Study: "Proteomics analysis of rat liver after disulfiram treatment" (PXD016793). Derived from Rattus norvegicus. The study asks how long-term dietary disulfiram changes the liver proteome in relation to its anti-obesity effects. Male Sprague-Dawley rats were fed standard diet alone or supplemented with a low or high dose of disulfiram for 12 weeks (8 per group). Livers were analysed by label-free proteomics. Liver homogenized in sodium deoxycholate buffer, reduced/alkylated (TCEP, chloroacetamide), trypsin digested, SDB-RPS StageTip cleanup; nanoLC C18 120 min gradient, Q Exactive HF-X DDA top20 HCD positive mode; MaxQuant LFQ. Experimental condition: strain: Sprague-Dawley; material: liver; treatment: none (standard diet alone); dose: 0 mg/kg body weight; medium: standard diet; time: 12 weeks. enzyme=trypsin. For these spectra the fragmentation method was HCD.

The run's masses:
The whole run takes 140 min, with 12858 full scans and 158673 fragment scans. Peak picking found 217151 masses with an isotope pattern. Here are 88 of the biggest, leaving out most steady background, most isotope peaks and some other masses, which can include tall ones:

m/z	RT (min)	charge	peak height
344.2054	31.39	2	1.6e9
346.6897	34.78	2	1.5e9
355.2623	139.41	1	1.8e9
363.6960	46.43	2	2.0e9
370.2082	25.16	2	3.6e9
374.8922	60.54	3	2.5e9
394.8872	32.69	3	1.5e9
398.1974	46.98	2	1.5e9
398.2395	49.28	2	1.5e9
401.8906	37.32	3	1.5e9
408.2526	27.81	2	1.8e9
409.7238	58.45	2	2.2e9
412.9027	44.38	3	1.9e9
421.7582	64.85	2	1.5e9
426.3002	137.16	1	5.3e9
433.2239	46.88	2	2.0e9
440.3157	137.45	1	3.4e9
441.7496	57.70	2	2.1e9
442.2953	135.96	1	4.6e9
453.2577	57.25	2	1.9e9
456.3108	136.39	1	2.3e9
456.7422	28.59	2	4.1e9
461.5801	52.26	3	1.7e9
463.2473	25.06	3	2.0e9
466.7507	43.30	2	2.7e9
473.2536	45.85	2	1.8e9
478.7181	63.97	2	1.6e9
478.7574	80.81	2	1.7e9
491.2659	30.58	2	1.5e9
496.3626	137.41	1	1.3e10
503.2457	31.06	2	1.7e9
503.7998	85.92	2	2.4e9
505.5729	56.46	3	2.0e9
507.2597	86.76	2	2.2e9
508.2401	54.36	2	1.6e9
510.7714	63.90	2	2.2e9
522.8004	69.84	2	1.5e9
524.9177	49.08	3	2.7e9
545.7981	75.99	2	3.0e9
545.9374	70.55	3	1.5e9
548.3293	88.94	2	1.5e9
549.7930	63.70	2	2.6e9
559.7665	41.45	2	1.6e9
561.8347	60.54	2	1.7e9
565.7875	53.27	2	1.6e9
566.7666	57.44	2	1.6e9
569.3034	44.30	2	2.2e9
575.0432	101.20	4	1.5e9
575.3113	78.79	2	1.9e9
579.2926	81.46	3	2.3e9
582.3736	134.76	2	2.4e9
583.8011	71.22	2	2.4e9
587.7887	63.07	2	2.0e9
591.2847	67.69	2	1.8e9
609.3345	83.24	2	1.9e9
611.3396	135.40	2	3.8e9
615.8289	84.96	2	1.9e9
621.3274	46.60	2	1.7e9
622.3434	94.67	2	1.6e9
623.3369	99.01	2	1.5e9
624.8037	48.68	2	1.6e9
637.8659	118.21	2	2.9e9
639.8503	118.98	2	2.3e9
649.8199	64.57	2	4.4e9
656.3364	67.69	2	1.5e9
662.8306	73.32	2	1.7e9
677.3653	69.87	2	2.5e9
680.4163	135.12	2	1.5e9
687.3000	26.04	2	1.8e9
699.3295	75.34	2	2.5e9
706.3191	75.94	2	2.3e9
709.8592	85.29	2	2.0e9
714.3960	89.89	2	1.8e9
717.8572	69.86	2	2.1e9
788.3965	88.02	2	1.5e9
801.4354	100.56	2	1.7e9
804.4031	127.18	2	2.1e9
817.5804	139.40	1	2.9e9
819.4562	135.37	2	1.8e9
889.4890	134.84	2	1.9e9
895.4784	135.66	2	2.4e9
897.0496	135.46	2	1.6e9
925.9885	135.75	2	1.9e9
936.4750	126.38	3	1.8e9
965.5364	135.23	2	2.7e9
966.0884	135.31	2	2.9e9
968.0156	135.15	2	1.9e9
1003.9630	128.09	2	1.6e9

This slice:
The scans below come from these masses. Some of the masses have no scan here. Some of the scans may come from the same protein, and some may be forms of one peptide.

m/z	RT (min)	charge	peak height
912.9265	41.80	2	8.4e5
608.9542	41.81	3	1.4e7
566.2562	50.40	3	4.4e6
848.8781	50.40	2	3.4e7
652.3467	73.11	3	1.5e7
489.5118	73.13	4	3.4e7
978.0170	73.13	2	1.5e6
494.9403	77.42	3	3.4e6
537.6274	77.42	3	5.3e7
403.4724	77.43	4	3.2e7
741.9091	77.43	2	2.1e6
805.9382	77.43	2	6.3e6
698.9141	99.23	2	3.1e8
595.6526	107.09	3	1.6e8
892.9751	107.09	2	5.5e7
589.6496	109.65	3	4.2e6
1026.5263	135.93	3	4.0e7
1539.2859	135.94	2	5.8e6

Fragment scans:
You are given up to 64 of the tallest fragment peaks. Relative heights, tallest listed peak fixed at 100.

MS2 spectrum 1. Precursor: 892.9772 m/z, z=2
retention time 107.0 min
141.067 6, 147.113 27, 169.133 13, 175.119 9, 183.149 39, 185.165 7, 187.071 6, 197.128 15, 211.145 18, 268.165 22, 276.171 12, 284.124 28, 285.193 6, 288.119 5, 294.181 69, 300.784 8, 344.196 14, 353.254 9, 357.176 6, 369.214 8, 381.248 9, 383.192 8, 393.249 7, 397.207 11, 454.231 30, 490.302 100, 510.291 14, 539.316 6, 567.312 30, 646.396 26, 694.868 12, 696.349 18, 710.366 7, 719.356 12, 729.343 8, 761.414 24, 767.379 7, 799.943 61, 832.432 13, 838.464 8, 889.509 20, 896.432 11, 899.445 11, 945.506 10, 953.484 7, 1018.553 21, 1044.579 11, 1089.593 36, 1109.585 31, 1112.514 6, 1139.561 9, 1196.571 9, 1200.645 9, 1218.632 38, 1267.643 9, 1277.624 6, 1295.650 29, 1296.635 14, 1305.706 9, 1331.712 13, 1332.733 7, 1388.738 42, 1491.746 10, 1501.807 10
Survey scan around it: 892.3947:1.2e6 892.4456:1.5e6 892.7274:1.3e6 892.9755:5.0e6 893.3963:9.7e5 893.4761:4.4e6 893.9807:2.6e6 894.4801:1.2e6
Fragment matches:
m/z 147.113: y(1)
m/z 169.133: int(VP-28)
m/z 183.149: int(PL-28)
m/z 187.071: b(2)
m/z 197.128: int(VP)
m/z 211.145: int(PL)
m/z 268.165: int(PLG)
m/z 276.171: y(2)-18
m/z 284.124: b(3)
m/z 294.181: y(2)
m/z 344.196: int(PVF)
m/z 369.214: a(4)
m/z 381.248: int(PLGL)
m/z 383.192: int(DPLG)
m/z 393.249: y(3)
m/z 397.207: b(4)
m/z 454.231: b(5)
m/z 490.302: y(4)
m/z 510.291: int(PLGLE)
m/z 539.316: a(6)
m/z 567.312: b(6)
m/z 646.396: y(6)
m/z 694.868: y(13)^2+
m/z 696.349: b(7)
m/z 761.414: y(7)
m/z 767.379: b(8)
m/z 799.943: y(15)^2+
m/z 889.509: y(8)
m/z 896.432: b(9)
m/z 1018.553: y(9)
m/z 1089.593: y(10)
m/z 1139.561: b(11)
m/z 1196.571: b(12)
m/z 1218.632: y(11)
m/z 1267.643: a(13)
m/z 1277.624: b(13)-18
m/z 1295.650: b(13)
m/z 1331.712: y(12)
m/z 1388.738: y(13)
m/z 1491.746: b(15)
m/z 1501.807: y(14)
Sequences that fit:
  ADPLGLEAEKDGVPVFK (confidence 99%)

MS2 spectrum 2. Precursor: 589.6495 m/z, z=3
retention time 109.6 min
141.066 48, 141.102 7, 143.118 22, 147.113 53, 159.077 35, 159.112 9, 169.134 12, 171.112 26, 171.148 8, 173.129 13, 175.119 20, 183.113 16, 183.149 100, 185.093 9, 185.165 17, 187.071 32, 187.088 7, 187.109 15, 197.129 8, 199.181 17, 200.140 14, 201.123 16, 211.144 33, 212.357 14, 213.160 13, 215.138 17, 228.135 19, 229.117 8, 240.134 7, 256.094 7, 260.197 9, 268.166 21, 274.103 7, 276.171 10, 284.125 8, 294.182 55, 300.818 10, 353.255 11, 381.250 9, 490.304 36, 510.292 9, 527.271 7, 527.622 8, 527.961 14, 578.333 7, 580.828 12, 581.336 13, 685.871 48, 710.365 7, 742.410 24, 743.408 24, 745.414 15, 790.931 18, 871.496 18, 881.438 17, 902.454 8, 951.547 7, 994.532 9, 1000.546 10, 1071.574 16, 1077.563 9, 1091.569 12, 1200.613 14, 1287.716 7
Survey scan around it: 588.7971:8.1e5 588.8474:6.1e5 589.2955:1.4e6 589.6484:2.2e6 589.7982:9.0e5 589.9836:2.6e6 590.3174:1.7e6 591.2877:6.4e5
Compared with scan 1, the neutral mass is about 18.01 Da lighter. Recurring here: scan 1's b(2), b(3), y(1), y(2) and y(4). Shifted by that mass: scan 1's y(7) to 743.408, y(8) to 871.496, y(9) to 1000.546, y(10) to 1071.574, y(11) to 1200.613.
Fragment matches:
m/z 147.113: y(1)
m/z 159.077: a(2)
m/z 187.071: b(2)
m/z 197.129: y(3)^2+
m/z 268.166: int(PLG)
m/z 276.171: y(2)-18
m/z 284.125: b(3)
m/z 294.182: y(2)
m/z 381.250: int(PLGL)
m/z 490.304: y(4)
m/z 510.292: int(PLGLE)
m/z 685.871: y(13)^2+
m/z 742.410: y(14)^2+
m/z 743.408: y(7)
m/z 790.931: y(15)^2+
m/z 871.496: y(8)
m/z 1000.546: y(9)
m/z 1071.574: y(10)
m/z 1200.613: y(11)
Sequences that fit:
  ADPLGLEAEKD(-18.01)GVPVFK (confidence 85%)

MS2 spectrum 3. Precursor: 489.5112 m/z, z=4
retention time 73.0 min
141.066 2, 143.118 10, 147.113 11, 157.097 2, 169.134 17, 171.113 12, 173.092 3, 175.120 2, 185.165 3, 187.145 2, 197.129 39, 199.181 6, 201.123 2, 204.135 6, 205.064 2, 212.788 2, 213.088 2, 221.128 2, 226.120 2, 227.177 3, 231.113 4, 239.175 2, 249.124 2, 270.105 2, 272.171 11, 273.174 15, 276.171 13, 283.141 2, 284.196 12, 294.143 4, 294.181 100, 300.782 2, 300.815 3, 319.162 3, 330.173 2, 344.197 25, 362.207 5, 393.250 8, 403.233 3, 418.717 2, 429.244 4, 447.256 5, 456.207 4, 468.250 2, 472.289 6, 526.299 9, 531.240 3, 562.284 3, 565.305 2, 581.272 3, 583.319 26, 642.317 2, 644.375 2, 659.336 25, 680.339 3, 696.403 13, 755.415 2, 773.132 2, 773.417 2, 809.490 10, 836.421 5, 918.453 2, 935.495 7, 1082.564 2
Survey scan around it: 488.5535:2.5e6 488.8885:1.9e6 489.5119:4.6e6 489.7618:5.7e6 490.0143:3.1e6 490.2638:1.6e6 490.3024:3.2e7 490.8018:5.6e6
Fragment matches:
m/z 147.113: y(1)
m/z 204.135: y(2)
m/z 319.162: y(3)
m/z 330.173: y(6)^2+
m/z 418.717: b(8)^2+
m/z 429.244: y(4)-18
m/z 447.256: y(4)
m/z 468.250: b(9)^2+
m/z 562.284: y(5)
m/z 581.272: b(5)
m/z 659.336: y(6)
m/z 680.339: b(6)
m/z 836.421: b(8)
m/z 935.495: b(9)
m/z 1082.564: b(10)
Sequences that fit:
  KEGHEVVGVFTIPDKDGK (confidence 99%)

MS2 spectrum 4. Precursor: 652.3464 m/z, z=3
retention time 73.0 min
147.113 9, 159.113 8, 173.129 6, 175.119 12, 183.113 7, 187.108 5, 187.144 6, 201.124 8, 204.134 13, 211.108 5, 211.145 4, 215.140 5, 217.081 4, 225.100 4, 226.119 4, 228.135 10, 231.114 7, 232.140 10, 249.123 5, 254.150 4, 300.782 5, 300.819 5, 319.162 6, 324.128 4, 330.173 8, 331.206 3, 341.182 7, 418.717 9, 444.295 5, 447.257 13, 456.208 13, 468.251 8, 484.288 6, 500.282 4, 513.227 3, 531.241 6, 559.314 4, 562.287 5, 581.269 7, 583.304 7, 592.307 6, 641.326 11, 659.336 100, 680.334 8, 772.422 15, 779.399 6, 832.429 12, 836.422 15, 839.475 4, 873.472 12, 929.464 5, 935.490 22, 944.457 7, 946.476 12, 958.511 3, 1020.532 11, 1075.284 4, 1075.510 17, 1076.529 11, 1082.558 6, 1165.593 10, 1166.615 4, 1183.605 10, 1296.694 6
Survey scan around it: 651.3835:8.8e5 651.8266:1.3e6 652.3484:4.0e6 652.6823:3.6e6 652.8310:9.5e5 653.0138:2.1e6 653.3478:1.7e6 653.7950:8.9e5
Same neutral mass as scan 3, in a different charge state and at about the same time. Recurring here: scan 3's b(10), y(1), y(2), y(3), y(4), y(5), y(6) and y(6)^2+.
Fragment matches:
m/z 147.113: y(1)
m/z 187.108: y(2)-17
m/z 187.144: int(TI-28)
m/z 204.134: y(2)
m/z 211.145: int(IP)
m/z 215.140: int(TI)
m/z 231.114: int(FT-18)
m/z 249.123: int(FT)
m/z 319.162: y(3)
m/z 324.128: int(EGH)
m/z 330.173: y(6)^2+
m/z 341.182: int(PDK)
m/z 418.717: b(8)^2+
m/z 447.257: y(4)
m/z 456.208: int(PDKD)
m/z 468.251: b(9)^2+
m/z 513.227: int(PDKDG)
m/z 562.287: y(5)
m/z 581.269: b(5)
m/z 583.304: b(11)-18^2+
m/z 592.307: b(11)^2+
m/z 641.326: y(6)-18
m/z 659.336: y(6)
m/z 680.334: b(6)
m/z 772.422: y(7)
m/z 779.399: b(7)
m/z 836.422: b(8)
m/z 873.472: y(8)
m/z 935.490: b(9)
m/z 1020.532: y(9)
m/z 1082.558: b(10)
m/z 1165.593: b(11)-18
m/z 1183.605: b(11)
m/z 1296.694: b(12)
Sequences that fit:
  KEGHEVVGVFTIPDKDGK (confidence 99%)

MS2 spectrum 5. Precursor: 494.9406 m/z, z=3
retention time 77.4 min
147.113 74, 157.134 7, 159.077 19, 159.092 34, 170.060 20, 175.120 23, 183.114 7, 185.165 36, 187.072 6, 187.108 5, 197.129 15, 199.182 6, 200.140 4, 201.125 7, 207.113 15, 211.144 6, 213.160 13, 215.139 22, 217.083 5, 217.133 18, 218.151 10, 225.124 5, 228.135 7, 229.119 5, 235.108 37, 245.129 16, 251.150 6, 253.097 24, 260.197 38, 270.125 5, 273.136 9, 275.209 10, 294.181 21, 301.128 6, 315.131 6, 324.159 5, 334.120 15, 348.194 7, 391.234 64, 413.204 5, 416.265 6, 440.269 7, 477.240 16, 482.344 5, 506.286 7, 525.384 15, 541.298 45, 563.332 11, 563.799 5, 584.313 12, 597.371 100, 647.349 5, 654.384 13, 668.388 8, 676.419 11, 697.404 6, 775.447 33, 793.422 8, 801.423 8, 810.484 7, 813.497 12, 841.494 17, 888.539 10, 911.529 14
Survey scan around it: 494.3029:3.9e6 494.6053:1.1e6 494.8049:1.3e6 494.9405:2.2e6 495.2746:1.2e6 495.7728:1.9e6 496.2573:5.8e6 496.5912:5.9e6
Fragment matches:
m/z 147.113: y(1)
m/z 159.077: b(2)
m/z 159.092: immonium W
m/z 187.108: y(3)-17^2+
m/z 275.209: y(2)
m/z 584.313: y(5)
m/z 697.404: y(6)
m/z 810.484: y(7)
m/z 911.529: y(8)
Sequences that fit:
  SAINWTLIHGDKK (confidence 99%)

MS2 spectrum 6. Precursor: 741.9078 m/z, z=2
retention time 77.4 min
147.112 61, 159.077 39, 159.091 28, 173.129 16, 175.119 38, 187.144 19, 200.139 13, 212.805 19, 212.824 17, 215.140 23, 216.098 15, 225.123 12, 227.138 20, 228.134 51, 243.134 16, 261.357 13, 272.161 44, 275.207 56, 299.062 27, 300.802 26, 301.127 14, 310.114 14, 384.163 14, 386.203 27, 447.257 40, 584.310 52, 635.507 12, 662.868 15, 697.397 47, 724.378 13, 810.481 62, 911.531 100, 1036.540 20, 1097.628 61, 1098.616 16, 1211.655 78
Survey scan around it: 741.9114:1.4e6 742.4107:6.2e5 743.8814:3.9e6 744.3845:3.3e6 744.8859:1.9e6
The same neutral mass as scan 5, at another charge and at about the same time. The peaks in common include scan 5's b(2), y(1), y(2), y(5), y(6), y(7) and y(8).
Fragment matches:
m/z 147.112: y(1)
m/z 159.077: b(2)
m/z 159.091: immonium W
m/z 187.144: int(TL-28)
m/z 200.139: int(IN-28)
m/z 215.140: int(TL)
m/z 228.134: int(IN)
m/z 272.161: b(3)
m/z 275.207: y(2)
m/z 301.127: int(NW)
m/z 310.114: int(HGD)
m/z 386.203: b(4)
m/z 447.257: y(4)
m/z 584.310: y(5)
m/z 662.868: y(11)^2+
m/z 697.397: y(6)
m/z 810.481: y(7)
m/z 911.531: y(8)
m/z 1036.540: b(9)
m/z 1097.628: y(9)
m/z 1211.655: y(10)
Sequences that fit:
  SAINWTLIHGDKK (confidence 99%)

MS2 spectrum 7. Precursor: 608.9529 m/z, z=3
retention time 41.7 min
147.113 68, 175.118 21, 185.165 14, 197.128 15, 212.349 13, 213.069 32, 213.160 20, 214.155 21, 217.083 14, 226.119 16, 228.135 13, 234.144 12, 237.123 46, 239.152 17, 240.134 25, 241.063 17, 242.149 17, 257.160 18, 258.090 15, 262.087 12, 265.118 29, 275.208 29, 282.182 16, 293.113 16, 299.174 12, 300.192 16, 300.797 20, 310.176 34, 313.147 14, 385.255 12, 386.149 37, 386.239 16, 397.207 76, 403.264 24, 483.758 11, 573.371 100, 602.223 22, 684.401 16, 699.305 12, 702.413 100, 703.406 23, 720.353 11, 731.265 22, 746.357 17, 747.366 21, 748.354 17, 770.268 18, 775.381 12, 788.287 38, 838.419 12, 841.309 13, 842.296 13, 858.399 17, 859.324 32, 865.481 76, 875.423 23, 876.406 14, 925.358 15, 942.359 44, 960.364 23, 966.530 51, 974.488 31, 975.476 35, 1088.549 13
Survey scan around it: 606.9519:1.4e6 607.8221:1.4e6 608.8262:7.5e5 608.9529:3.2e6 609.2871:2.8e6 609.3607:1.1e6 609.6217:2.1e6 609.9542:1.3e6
Fragment matches:
m/z 147.113: y(1)
m/z 214.155: int(IQ-28)
m/z 217.083: int(SE)
m/z 226.119: int(PQ)
m/z 237.123: int(TY-28)
m/z 242.149: int(IQ)
m/z 257.160: int(QK)
m/z 258.090: b(2)
m/z 265.118: int(TY)
m/z 275.208: y(2)
m/z 293.113: int(YE)
m/z 313.147: int(PQS)
m/z 385.255: y(3)-18
m/z 386.149: b(3)
m/z 386.239: y(3)-17
m/z 403.264: y(3)
m/z 573.371: y(5)
m/z 602.223: b(5)
m/z 684.401: y(6)-18
m/z 702.413: y(6)
m/z 720.353: y(13)^2+
m/z 731.265: b(6)
m/z 770.268: b(7)-18
m/z 775.381: y(14)-18^2+
m/z 788.287: b(7)
m/z 841.309: b(8)-18
m/z 842.296: b(8)-17
m/z 859.324: b(8)
m/z 865.481: y(7)
m/z 942.359: b(9)-18
m/z 960.364: b(9)
m/z 966.530: y(8)
Sequences that fit:
  C(+57.02)PQSEEGATYEGIQKK (confidence 95%)
  PC(+57.02)QSEEGATYEGIQKK (confidence 5%)
These differ by one swap of neighbours.

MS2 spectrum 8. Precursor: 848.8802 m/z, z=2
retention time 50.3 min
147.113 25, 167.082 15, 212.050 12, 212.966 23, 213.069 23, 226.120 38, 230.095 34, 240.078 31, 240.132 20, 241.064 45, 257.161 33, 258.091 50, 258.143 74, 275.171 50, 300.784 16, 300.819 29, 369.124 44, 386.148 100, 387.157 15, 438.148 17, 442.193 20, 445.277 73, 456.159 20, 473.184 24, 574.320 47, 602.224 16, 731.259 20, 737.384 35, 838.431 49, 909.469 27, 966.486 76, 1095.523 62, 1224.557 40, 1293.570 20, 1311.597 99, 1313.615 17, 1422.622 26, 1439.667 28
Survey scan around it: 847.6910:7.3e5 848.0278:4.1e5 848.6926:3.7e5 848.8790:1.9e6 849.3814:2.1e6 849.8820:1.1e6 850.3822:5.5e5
Relative to scan 7, this peptide measures about 128.09 Da lighter. Shared peaks include scan 7's b(2), b(3), b(5), b(6) and y(1). Shifted by that mass: that scan's y(3) to 275.171 (y(2) here), y(5) to 445.277 (y(4) here), y(6) to 574.320 (y(5) here), y(7) to 737.384 (y(6) here), y(8) to 838.431 (y(7) here).
Fragment matches:
m/z 147.113: y(1)
m/z 226.120: int(PQ)
m/z 230.095: a(2)
m/z 240.078: b(2)-18
m/z 257.161: y(2)-18
m/z 258.091: b(2)
m/z 258.143: y(2)-17
m/z 275.171: y(2)
m/z 369.124: b(3)-17
m/z 386.148: b(3)
m/z 442.193: int(PQSE)
m/z 445.277: y(4)
m/z 456.159: b(4)-17
m/z 473.184: b(4)
m/z 574.320: y(5)
m/z 602.224: b(5)
m/z 731.259: b(6)
m/z 737.384: y(6)
m/z 838.431: y(7)
m/z 909.469: y(8)
m/z 966.486: y(9)
m/z 1095.523: y(10)
m/z 1224.557: y(11)
m/z 1311.597: y(12)
m/z 1422.622: y(13)-17
m/z 1439.667: y(13)
Sequences that fit:
  C(+57.02)PQSEEGATYEGIQK (confidence 99%)

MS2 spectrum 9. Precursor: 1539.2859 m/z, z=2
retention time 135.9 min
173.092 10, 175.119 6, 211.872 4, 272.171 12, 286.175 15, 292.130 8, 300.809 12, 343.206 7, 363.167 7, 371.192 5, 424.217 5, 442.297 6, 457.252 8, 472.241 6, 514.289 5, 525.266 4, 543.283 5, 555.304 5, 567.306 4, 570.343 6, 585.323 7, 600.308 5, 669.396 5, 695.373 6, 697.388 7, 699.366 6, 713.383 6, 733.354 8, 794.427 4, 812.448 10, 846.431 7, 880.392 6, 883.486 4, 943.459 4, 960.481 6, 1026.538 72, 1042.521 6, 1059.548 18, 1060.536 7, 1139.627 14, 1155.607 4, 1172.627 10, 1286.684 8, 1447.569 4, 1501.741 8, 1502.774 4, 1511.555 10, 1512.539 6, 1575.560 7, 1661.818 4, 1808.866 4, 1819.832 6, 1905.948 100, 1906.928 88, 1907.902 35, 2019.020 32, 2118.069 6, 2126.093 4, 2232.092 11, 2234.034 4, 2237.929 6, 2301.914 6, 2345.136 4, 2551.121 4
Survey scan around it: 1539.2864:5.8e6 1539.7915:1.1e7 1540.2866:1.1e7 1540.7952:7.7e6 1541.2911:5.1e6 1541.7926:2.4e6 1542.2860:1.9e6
Fragment matches:
m/z 175.119: y(1)
m/z 272.171: y(2)
m/z 292.130: b(2)
m/z 343.206: y(3)
m/z 363.167: b(3)
m/z 371.192: int(LGAE)
m/z 457.252: y(4)
m/z 570.343: y(5)
m/z 669.396: y(6)
m/z 733.354: b(7)
m/z 846.431: b(8)
m/z 943.459: b(9)-17
m/z 960.481: b(9)
m/z 1026.538: y(9)
m/z 1042.521: b(10)-17
m/z 1059.548: b(10)
m/z 1139.627: y(10)
m/z 1155.607: b(11)-17
m/z 1172.627: b(11)
m/z 1286.684: y(11)
m/z 1661.818: y(14)
m/z 1808.866: y(15)
m/z 1905.948: y(16)
m/z 2019.020: y(17)
m/z 2118.069: y(18)
m/z 2232.092: y(19)
Sequences that fit:
  YQALGAELNVLPFC(+57.02)SQFIPMEVINAPR (confidence 99%)

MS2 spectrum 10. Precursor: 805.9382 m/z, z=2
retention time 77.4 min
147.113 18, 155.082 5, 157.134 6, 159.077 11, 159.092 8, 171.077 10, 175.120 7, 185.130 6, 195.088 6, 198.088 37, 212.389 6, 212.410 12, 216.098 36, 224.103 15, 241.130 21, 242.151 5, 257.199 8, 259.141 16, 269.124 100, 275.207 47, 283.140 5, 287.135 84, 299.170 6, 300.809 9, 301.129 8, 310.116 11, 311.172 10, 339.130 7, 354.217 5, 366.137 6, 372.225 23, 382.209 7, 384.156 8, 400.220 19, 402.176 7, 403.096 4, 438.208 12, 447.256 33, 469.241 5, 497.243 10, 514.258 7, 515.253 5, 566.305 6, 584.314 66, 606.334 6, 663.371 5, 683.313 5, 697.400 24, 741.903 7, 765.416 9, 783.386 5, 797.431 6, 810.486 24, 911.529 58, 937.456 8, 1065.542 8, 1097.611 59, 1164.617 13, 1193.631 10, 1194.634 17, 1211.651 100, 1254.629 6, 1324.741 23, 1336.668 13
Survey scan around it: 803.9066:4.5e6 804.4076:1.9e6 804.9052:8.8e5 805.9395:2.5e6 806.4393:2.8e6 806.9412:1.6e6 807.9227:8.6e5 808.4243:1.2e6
Compared with scan 6, this peptide measures about 128.06 Da heavier. The two peak together, so the shorter may have broken off the longer in the ion source. Shared peaks include that scan's y(2), y(4), y(5), y(6), y(7), y(8), y(9) and y(10). Shifted by that mass: scan 6's b(2) to 287.135 (b(4) here), b(3) to 400.220 (b(5) here), b(4) to 514.258 (b(6) here), b(9) to 1164.617 (b(11) here).
Fragment matches:
m/z 147.113: y(1)
m/z 157.134: int(AI-28)
m/z 159.077: int(AS)
m/z 159.092: immonium W
m/z 185.130: int(AI)
m/z 195.088: int(HG)
m/z 198.088: b(3)-18
m/z 216.098: b(3)
m/z 257.199: y(2)-18
m/z 259.141: a(4)
m/z 269.124: b(4)-18
m/z 275.207: y(2)
m/z 287.135: b(4)
m/z 299.170: int(AIN)
m/z 301.129: int(NW)
m/z 310.116: int(HGD)
m/z 372.225: y(3)-18
m/z 382.209: b(5)-18
m/z 400.220: b(5)
m/z 402.176: int(NWT)
m/z 438.208: int(HGDK)
m/z 447.256: y(4)
m/z 497.243: b(6)-17
m/z 514.258: b(6)
m/z 566.305: y(5)-18
m/z 584.314: y(5)
m/z 606.334: y(10)^2+
m/z 683.313: b(7)-17
m/z 697.400: y(6)
m/z 741.903: y(13)^2+
m/z 783.386: b(8)-18
m/z 797.431: precursor-17^2+
m/z 810.486: y(7)
m/z 911.529: y(8)
m/z 1097.611: y(9)
m/z 1164.617: b(11)
m/z 1193.631: y(10)-18
m/z 1194.634: y(10)-17
m/z 1211.651: y(10)
m/z 1324.741: y(11)
m/z 1336.668: b(13)
Sequences that fit:
  GASAINWTLIHGDKK (confidence 99%)

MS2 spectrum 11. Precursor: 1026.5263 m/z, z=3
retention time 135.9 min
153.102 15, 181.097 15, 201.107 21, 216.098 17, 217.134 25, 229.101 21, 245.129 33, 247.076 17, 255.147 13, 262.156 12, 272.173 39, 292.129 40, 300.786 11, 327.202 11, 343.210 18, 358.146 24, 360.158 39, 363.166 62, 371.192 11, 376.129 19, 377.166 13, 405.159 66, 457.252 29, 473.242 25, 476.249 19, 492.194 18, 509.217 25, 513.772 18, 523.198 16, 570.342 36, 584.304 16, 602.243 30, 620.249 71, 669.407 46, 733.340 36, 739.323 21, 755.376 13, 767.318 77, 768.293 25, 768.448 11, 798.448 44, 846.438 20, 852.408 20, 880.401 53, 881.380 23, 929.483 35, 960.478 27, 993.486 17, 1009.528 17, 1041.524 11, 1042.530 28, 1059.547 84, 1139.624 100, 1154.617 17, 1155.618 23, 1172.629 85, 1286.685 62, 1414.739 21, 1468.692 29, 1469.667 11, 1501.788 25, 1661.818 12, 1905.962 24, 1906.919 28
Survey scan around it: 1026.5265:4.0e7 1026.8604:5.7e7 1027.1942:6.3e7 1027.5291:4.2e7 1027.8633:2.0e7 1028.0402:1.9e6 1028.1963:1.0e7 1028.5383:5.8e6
Same neutral mass as scan 9, at another charge and at about the same time. The peaks in common include scan 9's y(3), y(4), y(5), y(6), y(10), y(11), y(14) and y(16).
Fragment matches:
m/z 201.107: int(PM-28)
m/z 216.098: int(SQ)
m/z 217.134: int(PF-28)
m/z 229.101: int(PM)
m/z 245.129: int(PF)
m/z 255.147: y(2)-17
m/z 272.173: y(2)
m/z 292.129: b(2)
m/z 327.202: int(LNV)
m/z 343.210: y(3)
m/z 358.146: int(PME)
m/z 360.158: int(MEV)
m/z 363.166: b(3)
m/z 371.192: int(LGAE)
m/z 376.129: int(C(+57.02)SQ)
m/z 405.159: int(PFC(+57.02))
m/z 457.252: y(4)
m/z 473.242: int(MEVI)
m/z 476.249: b(4)
m/z 492.194: int(PFC(+57.02)S)
m/z 513.772: y(9)^2+
m/z 523.198: int(FC(+57.02)SQ)
m/z 570.342: y(5)
m/z 620.249: int(PFC(+57.02)SQ)
m/z 669.407: y(6)
m/z 733.340: b(7)
m/z 767.318: int(PFC(+57.02)SQF)
m/z 798.448: y(7)
m/z 846.438: b(8)
m/z 929.483: y(8)
m/z 960.478: b(9)
m/z 1009.528: y(9)-17
m/z 1041.524: b(10)-18
m/z 1042.530: b(10)-17
m/z 1059.547: b(10)
m/z 1139.624: y(10)
m/z 1154.617: b(11)-18
m/z 1155.618: b(11)-17
m/z 1172.629: b(11)
m/z 1286.685: y(11)
m/z 1414.739: y(12)
m/z 1501.788: y(13)
m/z 1661.818: y(14)
m/z 1905.962: y(16)
Sequences that fit:
  YQALGAELNVLPFC(+57.02)SQFIPMEVINAPR (confidence 99%)

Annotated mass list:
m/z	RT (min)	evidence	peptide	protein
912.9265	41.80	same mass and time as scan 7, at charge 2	C(+57.02)PQSEEGATYEGIQKK	Aldh1l1
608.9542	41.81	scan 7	C(+57.02)PQSEEGATYEGIQKK	Aldh1l1
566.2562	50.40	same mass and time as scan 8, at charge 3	C(+57.02)PQSEEGATYEGIQK	Aldh1l1
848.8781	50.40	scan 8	C(+57.02)PQSEEGATYEGIQK	Aldh1l1
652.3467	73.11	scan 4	KEGHEVVGVFTIPDKDGK	Aldh1l1
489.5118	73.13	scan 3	KEGHEVVGVFTIPDKDGK	Aldh1l1
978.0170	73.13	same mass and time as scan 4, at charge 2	KEGHEVVGVFTIPDKDGK	Aldh1l1
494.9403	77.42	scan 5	SAINWTLIHGDKK	Aldh1l1
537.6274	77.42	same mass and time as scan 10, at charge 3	GASAINWTLIHGDKK	Aldh1l1
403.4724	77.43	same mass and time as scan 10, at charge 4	GASAINWTLIHGDKK	Aldh1l1
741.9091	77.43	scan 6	SAINWTLIHGDKK	Aldh1l1
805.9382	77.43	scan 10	GASAINWTLIHGDKK	Aldh1l1
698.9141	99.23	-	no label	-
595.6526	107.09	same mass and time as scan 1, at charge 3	ADPLGLEAEKDGVPVFK	Aldh1l1
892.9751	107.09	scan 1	ADPLGLEAEKDGVPVFK	Aldh1l1
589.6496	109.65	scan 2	ADPLGLEAEKD(-18.01)GVPVFK	Aldh1l1
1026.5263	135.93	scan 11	YQALGAELNVLPFC(+57.02)SQFIPMEVINAPR	Aldh1l1
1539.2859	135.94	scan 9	YQALGAELNVLPFC(+57.02)SQFIPMEVINAPR	Aldh1l1

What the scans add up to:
- Scans 1, 2, 3, 4, 5, 6, 7, 8, 9, 10 and 11: 7 peptides of Cytosolic 10-formyltetrahydrofolate dehydrogenase (Aldh1l1, P28037). These scans cover residues 21-55, 73-99, 115-129 and 191-206 of its 902 residues.